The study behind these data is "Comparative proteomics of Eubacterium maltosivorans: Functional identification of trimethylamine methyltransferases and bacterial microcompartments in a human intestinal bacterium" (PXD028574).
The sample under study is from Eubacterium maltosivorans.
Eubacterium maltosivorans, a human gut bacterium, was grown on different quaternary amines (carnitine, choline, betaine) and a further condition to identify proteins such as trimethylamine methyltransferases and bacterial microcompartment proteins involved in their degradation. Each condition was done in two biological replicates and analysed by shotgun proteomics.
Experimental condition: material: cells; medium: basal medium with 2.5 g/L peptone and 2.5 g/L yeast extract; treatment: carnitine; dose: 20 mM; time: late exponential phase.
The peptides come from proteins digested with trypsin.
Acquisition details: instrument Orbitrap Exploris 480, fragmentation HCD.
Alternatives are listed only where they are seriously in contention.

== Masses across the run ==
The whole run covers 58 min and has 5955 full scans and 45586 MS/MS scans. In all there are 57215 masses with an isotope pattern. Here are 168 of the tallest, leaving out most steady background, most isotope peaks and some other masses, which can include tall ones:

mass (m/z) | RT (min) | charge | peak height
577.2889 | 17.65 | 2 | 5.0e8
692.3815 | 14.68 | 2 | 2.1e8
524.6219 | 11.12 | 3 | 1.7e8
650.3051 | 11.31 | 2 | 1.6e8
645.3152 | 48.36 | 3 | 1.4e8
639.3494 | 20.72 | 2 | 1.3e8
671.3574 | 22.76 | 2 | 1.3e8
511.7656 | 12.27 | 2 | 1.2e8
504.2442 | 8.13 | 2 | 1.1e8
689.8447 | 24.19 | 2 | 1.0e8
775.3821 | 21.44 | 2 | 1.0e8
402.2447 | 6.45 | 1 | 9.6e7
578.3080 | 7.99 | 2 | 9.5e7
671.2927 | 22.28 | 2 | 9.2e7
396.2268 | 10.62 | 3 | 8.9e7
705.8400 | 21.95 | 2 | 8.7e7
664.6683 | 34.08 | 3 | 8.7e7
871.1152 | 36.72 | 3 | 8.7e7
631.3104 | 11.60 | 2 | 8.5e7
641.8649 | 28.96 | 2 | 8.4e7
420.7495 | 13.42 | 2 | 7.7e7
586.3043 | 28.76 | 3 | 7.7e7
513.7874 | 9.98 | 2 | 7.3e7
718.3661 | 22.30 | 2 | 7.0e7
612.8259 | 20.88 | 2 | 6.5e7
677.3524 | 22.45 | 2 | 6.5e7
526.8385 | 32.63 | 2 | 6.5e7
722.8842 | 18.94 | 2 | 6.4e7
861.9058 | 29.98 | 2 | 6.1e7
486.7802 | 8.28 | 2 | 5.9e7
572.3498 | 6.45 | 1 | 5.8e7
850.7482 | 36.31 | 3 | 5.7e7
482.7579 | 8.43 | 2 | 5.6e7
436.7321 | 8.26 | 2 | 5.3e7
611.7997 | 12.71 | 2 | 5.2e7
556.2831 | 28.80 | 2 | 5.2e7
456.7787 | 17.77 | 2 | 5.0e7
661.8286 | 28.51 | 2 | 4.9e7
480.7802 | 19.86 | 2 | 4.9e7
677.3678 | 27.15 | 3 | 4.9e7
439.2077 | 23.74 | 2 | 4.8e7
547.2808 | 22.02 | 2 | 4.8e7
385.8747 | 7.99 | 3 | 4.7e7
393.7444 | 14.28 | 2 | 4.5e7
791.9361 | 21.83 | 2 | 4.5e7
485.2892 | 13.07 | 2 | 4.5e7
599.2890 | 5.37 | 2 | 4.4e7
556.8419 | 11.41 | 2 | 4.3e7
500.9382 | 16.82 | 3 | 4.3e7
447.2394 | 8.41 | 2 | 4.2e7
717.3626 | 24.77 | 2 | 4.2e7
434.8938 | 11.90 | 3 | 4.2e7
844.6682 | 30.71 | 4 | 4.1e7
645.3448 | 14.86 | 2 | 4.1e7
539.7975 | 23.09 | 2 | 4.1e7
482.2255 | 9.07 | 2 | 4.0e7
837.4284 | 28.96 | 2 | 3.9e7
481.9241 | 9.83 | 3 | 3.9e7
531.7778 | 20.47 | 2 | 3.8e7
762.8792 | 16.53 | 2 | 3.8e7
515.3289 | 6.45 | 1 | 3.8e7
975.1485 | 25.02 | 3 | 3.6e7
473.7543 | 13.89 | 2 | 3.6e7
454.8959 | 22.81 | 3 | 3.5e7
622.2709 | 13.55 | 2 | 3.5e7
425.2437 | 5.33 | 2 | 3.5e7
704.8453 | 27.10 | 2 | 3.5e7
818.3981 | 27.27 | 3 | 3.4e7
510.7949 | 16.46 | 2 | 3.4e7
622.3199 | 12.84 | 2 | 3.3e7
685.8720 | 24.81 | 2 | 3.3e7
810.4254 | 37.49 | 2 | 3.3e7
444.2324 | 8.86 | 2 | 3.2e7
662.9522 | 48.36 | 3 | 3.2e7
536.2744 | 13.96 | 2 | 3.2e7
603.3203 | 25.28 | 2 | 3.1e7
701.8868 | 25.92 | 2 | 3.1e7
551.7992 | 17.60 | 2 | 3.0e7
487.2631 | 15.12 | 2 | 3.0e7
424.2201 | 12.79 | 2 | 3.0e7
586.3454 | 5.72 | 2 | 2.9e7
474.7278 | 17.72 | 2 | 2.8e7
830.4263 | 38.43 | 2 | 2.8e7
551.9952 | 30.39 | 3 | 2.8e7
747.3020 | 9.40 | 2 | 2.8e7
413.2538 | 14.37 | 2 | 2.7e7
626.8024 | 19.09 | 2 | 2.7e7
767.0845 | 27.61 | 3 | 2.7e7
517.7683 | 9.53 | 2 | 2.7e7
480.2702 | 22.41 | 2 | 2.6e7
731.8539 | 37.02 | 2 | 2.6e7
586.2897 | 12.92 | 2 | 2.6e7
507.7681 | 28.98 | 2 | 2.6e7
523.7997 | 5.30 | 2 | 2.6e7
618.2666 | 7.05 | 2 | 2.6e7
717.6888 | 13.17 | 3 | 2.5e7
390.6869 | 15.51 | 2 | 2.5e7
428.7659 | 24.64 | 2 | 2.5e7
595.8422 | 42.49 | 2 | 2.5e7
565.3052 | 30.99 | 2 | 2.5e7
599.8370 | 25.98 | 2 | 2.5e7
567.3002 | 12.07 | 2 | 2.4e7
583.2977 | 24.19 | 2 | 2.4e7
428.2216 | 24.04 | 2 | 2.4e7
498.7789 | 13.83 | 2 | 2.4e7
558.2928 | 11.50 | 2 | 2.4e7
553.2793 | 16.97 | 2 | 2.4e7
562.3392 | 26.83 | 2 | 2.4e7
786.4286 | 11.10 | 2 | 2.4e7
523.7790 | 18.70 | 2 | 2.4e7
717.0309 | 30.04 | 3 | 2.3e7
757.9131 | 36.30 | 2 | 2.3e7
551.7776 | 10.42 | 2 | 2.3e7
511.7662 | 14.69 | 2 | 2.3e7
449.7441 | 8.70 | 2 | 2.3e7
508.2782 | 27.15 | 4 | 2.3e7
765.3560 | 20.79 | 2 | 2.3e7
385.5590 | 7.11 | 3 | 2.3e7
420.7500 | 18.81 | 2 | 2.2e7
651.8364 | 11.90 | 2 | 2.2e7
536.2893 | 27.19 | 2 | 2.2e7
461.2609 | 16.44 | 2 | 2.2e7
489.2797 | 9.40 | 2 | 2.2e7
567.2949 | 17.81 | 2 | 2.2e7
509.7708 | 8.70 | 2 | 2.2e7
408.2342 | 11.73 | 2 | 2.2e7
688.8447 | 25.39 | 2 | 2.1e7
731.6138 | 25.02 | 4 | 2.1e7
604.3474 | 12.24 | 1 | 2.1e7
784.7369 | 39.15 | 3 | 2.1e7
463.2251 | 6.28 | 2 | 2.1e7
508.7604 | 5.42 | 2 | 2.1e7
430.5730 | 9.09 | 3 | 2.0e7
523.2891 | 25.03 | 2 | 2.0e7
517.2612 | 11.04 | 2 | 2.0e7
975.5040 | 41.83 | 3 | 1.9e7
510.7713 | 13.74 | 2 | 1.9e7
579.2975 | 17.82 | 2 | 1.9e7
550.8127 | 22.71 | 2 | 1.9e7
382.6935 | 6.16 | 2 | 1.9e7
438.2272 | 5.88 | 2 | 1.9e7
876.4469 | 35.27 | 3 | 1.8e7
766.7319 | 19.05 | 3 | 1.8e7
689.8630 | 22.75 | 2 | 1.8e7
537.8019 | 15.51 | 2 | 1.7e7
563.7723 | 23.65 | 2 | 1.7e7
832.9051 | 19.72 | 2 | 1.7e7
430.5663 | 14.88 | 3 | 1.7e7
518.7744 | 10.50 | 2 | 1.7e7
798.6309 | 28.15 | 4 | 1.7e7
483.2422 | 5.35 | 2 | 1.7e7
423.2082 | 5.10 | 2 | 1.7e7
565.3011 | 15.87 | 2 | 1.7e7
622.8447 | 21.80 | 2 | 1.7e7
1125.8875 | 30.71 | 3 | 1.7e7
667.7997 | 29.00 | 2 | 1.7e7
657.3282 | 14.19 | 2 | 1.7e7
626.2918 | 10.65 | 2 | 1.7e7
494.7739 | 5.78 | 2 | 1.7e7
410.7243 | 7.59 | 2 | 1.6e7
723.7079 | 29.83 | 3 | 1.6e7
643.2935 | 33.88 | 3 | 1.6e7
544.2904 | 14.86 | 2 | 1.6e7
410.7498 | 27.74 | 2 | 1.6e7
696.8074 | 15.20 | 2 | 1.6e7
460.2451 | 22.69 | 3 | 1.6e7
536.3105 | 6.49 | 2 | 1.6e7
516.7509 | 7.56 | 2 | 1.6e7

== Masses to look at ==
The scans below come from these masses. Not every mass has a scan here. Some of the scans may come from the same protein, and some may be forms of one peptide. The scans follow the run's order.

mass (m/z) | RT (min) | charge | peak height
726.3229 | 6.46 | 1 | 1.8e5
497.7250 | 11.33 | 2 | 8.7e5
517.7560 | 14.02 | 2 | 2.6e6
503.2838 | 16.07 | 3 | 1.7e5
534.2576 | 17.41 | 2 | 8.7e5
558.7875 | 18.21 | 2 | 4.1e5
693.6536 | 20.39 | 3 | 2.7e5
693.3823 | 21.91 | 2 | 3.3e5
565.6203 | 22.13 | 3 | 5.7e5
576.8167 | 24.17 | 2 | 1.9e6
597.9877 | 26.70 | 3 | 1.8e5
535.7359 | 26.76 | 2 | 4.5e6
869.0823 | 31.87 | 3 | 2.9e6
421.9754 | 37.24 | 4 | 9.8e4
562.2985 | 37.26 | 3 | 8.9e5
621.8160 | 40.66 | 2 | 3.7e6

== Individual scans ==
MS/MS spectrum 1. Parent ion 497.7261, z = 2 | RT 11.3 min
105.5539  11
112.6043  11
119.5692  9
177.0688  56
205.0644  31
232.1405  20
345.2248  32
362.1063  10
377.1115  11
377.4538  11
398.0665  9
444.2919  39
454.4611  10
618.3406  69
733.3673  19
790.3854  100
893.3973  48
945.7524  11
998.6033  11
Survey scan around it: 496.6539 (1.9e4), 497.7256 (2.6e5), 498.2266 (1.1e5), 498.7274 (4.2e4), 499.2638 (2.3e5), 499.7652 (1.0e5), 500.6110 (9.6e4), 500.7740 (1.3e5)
Shortlist:
1) TCGDC(pam)VLGR: probable, 90%
From: 5,10-methylenetetrahydrofolate reductase (CPZ25_011930, A0A4P9C970)
Fragment annotation:
790.3854	y7+
618.3406	y5+
177.0688	a2+
893.3973	y8+
444.2919	y4+
345.2248	y3+
205.0644	b2+
232.1405	y2+
733.3673	y6+
377.1115	b4+

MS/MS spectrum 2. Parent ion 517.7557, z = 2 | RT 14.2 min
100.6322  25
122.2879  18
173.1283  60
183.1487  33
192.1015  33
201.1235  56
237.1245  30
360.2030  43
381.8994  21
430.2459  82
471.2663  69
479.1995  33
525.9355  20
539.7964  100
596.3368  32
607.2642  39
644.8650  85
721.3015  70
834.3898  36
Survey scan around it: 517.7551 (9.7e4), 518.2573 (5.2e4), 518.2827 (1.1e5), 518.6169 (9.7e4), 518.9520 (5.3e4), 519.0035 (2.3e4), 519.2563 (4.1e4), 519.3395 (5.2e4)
Shortlist:
1) SLLNGACGGSR: probable, 90%
From: 5,10-methylenetetrahydrofolate reductase (CPZ25_011930, A0A4P9C970)
Fragment annotation:
721.3015	y8+
173.1283	a2+
201.1235	b2+
607.2642	y7+
834.3898	y9+
479.1995	y5+

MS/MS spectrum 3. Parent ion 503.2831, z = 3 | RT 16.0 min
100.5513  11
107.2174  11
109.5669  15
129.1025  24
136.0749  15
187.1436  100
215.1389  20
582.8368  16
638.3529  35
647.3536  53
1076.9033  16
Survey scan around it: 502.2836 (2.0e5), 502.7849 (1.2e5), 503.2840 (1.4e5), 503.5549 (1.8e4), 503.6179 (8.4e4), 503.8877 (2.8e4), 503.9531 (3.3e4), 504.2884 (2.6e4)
Shortlist:
1) TIEYLEEKGLGKK: possible, 60%
From: Leucine--tRNA ligase (leuS, A0A4P9C6Z3), if the peptide is right
Fragment annotation:
187.1436	a2+
647.3536	y11++
638.3529	y11-H2O++
129.1025	y1-H2O+
215.1389	b2+
582.8368	y10++
136.0749	imm Y

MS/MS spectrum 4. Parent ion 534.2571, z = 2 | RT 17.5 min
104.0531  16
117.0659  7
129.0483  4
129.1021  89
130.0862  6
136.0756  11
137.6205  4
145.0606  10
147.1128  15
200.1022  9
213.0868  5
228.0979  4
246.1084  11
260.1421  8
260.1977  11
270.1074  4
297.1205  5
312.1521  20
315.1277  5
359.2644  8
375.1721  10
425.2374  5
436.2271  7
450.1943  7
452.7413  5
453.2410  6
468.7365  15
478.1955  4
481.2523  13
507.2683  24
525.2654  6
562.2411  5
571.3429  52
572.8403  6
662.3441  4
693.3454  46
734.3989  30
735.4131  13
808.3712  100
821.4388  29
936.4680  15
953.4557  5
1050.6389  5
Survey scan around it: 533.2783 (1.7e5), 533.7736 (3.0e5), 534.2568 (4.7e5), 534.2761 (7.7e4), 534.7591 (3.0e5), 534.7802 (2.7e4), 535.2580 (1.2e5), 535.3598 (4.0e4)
Shortlist:
1) MKDWAFNR: confident, 99%
From: Leucine--tRNA ligase (leuS, A0A4P9C6Z3)
Fragment annotation:
808.3712	y6+
693.3454	y5+
507.2683	y4+
104.0531	imm M
936.4680	y7+
468.7365	y7++
375.1721	b3+
260.1421	b2+
436.2271	y3+

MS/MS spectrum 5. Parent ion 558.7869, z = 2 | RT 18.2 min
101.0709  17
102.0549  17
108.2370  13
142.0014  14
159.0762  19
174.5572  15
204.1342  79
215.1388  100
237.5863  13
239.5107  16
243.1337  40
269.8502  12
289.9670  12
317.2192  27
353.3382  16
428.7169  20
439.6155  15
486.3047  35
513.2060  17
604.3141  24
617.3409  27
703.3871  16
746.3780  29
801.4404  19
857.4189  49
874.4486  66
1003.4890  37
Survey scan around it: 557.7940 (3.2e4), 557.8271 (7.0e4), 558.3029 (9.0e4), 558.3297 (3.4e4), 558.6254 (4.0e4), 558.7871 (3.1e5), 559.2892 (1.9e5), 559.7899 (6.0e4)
Shortlist:
1) LEQENWIGK: confident, 99%
From: Leucine--tRNA ligase (leuS, A0A4P9C6Z3)
Fragment annotation:
215.1388	a2+
204.1342	y2+
874.4486	y7+
857.4189	y7-NH3+
243.1337	b2+
1003.4890	y8+
746.3780	y6+
617.3409	y5+
317.2192	y3+
428.7169	y7-H2O++
102.0549	imm E
101.0709	imm Q

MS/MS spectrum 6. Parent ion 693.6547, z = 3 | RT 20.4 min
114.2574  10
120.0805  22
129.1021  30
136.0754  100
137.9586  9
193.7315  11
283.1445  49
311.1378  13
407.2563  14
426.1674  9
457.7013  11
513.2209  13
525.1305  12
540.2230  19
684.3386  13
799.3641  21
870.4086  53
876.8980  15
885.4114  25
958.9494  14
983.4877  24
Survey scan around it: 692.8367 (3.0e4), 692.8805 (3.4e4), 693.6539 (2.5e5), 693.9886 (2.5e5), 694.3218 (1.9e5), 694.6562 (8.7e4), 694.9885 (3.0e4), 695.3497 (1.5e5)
Shortlist:
1) YFDNKNDQALADYDKMK: probable, 90%
From: Leucine--tRNA ligase (leuS, A0A4P9C6Z3)
Fragment annotation:
136.0754	imm Y
870.4086	y7+
283.1445	a2+
129.1021	y1-H2O+
983.4877	y8+
120.0805	imm F
799.3641	y6+
540.2230	b9-NH3++
684.3386	y5+
513.2209	b8++
311.1378	b2+
426.1674	b3+

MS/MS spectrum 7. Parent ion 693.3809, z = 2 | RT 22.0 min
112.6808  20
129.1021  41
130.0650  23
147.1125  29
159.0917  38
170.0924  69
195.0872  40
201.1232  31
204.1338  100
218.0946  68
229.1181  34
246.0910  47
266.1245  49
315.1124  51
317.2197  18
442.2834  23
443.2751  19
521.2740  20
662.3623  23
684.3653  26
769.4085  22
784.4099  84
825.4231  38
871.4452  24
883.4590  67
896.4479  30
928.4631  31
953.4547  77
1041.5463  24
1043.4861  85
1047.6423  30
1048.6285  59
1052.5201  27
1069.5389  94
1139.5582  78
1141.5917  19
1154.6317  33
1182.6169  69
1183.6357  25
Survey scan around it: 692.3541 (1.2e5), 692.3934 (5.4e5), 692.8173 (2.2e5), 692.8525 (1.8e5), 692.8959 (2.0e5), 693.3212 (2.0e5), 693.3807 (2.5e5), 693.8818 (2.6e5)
Shortlist:
1) IRLEQENWIGK: confident, 99%
From: Leucine--tRNA ligase (leuS, A0A4P9C6Z3)
Fragment annotation:
204.1338	y2+
1069.5389	b8+
1182.6169	b9+
883.4590	b7+
129.1021	y1-H2O+
159.0917	imm W
1154.6317	a9+
147.1125	y1+
1052.5201	b8-NH3+
1041.5463	a8+
317.2197	y3+

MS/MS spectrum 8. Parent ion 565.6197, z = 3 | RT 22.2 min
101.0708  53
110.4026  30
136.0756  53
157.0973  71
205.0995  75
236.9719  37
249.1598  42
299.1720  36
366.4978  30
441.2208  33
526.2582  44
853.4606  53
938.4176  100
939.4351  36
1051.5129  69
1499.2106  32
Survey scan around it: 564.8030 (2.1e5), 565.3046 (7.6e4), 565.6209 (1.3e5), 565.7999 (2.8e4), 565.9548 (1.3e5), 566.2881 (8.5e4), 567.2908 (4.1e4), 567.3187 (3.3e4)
Shortlist:
1) TMQGLILGSDGEKMSK: possible, 60%
From: Leucine--tRNA ligase (leuS, A0A4P9C6Z3), if the peptide is right
Fragment annotation:
938.4176	y9+
205.0995	a2+
1051.5129	y10+
101.0708	imm Q
526.2582	y10++
299.1720	int(QGL)

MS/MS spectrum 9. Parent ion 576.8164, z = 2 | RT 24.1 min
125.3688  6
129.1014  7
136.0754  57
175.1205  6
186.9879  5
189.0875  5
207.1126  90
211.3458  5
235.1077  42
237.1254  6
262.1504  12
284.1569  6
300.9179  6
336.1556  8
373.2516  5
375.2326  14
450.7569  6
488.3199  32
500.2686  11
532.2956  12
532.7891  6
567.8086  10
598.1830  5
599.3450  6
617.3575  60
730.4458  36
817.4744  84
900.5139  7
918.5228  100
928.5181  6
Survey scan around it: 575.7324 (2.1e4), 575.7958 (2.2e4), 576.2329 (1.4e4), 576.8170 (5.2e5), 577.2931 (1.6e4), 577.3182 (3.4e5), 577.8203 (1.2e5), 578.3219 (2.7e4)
Shortlist:
1) AYTSLEIISR: confident, 99%
From: Leucine--tRNA ligase (leuS, A0A4P9C6Z3)
Fragment annotation:
918.5228	y8+
207.1126	a2+
817.4744	y7+
617.3575	y5+
136.0754	imm Y
235.1077	b2+
730.4458	y6+
488.3199	y4+
375.2326	y3+
532.2956	y9-H2O++
262.1504	y2+
567.8086	prec-H2O++
336.1556	b3+
900.5139	y8-H2O+
175.1205	y1+
532.7891	y9-NH3++
599.3450	y5-H2O+
450.7569	y8-H2O++
189.0875	int(TS)

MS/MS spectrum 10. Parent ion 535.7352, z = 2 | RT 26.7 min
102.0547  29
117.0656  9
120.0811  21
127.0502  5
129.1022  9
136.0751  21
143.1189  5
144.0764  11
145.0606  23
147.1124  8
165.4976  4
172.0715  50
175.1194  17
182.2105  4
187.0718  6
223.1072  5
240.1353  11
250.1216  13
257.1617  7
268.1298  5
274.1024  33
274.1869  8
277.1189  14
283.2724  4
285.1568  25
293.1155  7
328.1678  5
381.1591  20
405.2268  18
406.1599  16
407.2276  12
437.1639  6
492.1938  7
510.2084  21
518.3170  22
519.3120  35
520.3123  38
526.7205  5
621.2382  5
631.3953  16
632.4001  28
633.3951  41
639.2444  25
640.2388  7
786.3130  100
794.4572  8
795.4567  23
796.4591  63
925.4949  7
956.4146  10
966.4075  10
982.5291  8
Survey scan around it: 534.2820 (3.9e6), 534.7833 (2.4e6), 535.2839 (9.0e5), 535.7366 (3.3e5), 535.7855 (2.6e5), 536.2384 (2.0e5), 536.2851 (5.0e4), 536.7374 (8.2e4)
Shortlist:
1) NGIFEEMCK: confident, 99%
From: 5,10-methylenetetrahydrofolate reductase (CPZ25_011930, A0A4P9C970)
Fragment annotation:
786.3130	y6+
172.0715	b2+
102.0547	imm E
285.1568	b3+
639.2444	y5+
510.2084	y4+
120.0811	imm F
381.1591	y3+
406.1599	int(FEE)
250.1216	y2+
144.0764	a2+
956.4146	y8+
129.1022	y1-H2O+
147.1124	y1+
257.1617	a3+
492.1938	y4-H2O+
526.7205	prec-H2O++
621.2382	y5-H2O+
268.1298	b3-NH3+
Further peaks fit a co-eluting peptide: SGEYLLMVR, charge 2, m/z 534.28; its peaks: b2+ 145.0606, y1+ 175.1194, b3+ 274.1024, y2+ 274.1869, y3+ 405.2268, b4+ 437.1639, y5+ 631.3953, y6+ 794.4572

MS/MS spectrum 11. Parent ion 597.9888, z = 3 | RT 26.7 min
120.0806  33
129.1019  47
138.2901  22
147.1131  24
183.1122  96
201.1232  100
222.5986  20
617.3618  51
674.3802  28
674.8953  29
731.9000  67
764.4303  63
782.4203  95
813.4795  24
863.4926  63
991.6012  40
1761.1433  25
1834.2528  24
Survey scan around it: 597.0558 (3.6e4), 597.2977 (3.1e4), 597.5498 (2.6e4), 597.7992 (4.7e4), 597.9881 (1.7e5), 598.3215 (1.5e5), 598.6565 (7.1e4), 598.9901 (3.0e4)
Shortlist:
1) EVTDENIKVFTQQLK: confident, 99%
From: Leucine--tRNA ligase (leuS, A0A4P9C6Z3)
Fragment annotation:
201.1232	a2+
782.4203	y13++
731.9000	y12++
863.4926	y7+
764.4303	y6+
617.3618	y5+
129.1019	y1-H2O+
991.6012	y8+
120.0806	imm F
674.3802	y11++
147.1131	y1+

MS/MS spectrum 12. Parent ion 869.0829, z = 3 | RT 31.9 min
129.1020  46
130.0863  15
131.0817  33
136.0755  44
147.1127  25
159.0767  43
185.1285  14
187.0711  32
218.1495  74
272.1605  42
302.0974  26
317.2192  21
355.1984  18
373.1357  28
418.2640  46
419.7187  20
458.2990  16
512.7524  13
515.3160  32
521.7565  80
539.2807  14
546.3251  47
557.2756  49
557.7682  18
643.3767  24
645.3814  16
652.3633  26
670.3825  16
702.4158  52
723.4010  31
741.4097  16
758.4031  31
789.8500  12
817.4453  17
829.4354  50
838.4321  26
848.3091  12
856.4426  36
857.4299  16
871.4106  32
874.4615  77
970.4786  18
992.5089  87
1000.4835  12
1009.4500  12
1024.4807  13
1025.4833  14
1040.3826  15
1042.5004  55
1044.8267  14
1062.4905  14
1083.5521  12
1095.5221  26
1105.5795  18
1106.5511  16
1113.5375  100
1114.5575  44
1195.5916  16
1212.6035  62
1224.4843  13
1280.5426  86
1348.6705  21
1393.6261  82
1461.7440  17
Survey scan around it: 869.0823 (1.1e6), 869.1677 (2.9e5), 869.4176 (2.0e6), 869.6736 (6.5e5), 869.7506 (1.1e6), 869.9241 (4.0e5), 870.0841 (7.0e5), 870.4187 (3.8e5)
Shortlist: no peptide assigned

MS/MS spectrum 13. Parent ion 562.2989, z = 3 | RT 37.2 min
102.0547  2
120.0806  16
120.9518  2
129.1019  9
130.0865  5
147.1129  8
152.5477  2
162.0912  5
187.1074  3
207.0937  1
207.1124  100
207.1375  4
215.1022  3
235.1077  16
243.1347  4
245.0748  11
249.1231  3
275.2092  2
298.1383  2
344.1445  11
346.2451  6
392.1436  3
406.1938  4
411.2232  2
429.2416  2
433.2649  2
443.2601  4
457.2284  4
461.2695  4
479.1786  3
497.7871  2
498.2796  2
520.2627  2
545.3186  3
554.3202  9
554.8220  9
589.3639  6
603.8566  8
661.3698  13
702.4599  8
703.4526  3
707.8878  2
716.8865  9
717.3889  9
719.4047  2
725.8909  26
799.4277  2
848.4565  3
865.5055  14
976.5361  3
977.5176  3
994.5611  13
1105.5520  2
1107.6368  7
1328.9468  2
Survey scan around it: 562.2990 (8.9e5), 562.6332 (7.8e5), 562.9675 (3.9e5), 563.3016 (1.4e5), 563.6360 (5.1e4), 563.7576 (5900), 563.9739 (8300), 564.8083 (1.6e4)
Shortlist:
1) SFEDVLEYLKDAKK: confident, 99%
From: 5,10-methylenetetrahydrofolate reductase (CPZ25_011930, A0A4P9C970)
Fragment annotation:
207.1124	a2+
725.8909	y12++
120.0806	imm F
235.1077	b2+
865.5055	y7+
994.5611	y8+
661.3698	y11++
344.1445	int(EDV)
245.0748	int(ED)
129.1019	y1-H2O+
554.8220	y9++ 13C
717.3889	y12-NH3++
716.8865	y12-H2O++
554.3202	y9++
702.4599	y6+
603.8566	y10++
147.1129	y1+
1107.6368	y9+
346.2451	y3+
589.3639	y5+
130.0865	y1-NH3+
243.1347	int(LE)
461.2695	y4+
443.2601	y4-H2O+
457.2284	int(EDVL)
977.5176	y8-NH3+
215.1022	int(DV)
187.1074	int(DV-CO)
545.3186	y9-H2O++
479.1786	b4+
976.5361	y8-H2O+
392.1436	int(FED)
497.7871	y8++
275.2092	y2+
102.0547	imm E
799.4277	y13++
433.2649	y7++

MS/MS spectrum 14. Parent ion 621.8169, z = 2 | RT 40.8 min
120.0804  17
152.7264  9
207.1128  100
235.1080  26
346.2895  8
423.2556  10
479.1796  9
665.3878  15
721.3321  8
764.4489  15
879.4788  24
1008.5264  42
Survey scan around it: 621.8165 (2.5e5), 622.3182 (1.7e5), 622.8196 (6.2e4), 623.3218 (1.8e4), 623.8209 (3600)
Compared with scan 13, this peptide measures about 442.26 Da lighter. Recurring here: scan 13's b2+ and b4+. Moved by the same mass: that scan's y7+ to 423.2556 (y3+ here), y9+ to 665.3878 (y5+ here).
Shortlist:
1) SFEDVLEYLK: confident, 99%
From: 5,10-methylenetetrahydrofolate reductase (CPZ25_011930, A0A4P9C970)
Fragment annotation:
207.1128	a2+
1008.5264	y8+
235.1080	b2+
879.4788	y7+
120.0804	imm F
764.4489	y6+
665.3878	y5+
423.2556	y3+
479.1796	b4+

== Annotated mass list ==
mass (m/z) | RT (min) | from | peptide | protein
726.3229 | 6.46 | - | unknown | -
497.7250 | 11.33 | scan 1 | TCGDC(pam)VLGR | 5,10-methylenetetrahydrofolate reductase (A0A4P9C970)
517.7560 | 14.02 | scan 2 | SLLNGACGGSR | 5,10-methylenetetrahydrofolate reductase (A0A4P9C970)
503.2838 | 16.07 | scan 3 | TIEYLEEKGLGKK (uncertain) | leuS, if the peptide is right
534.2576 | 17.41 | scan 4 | MKDWAFNR | leuS
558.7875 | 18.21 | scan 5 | LEQENWIGK | leuS
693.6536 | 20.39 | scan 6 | YFDNKNDQALADYDKMK | leuS
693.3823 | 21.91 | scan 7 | IRLEQENWIGK | leuS
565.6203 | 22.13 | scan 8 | TMQGLILGSDGEKMSK (uncertain) | leuS, if the peptide is right
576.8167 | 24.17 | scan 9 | AYTSLEIISR | leuS
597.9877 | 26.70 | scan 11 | EVTDENIKVFTQQLK | leuS
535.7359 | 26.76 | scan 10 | NGIFEEMCK | 5,10-methylenetetrahydrofolate reductase (A0A4P9C970)
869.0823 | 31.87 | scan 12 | unknown | -
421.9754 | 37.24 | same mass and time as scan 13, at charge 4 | SFEDVLEYLKDAKK | 5,10-methylenetetrahydrofolate reductase (A0A4P9C970)
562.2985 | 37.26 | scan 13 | SFEDVLEYLKDAKK | 5,10-methylenetetrahydrofolate reductase (A0A4P9C970)
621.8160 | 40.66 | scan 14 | SFEDVLEYLK | 5,10-methylenetetrahydrofolate reductase (A0A4P9C970)

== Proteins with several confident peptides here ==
- Scans 1, 2, 10, 13 and 14: 5 peptides of 5,10-methylenetetrahydrofolate reductase (CPZ25_011930, A0A4P9C970). These scans cover residues 8-21, 123-140 and 153-163 of its 221 residues.
- Scans 4, 5, 6, 7, 9 and 11: 6 peptides of Leucine--tRNA ligase (leuS, A0A4P9C6Z3). These scans cover residues 55-64, 99-113, 215-225, 417-424 and 508-524 of its 803 residues. Scans 3 and 8 may belong here too.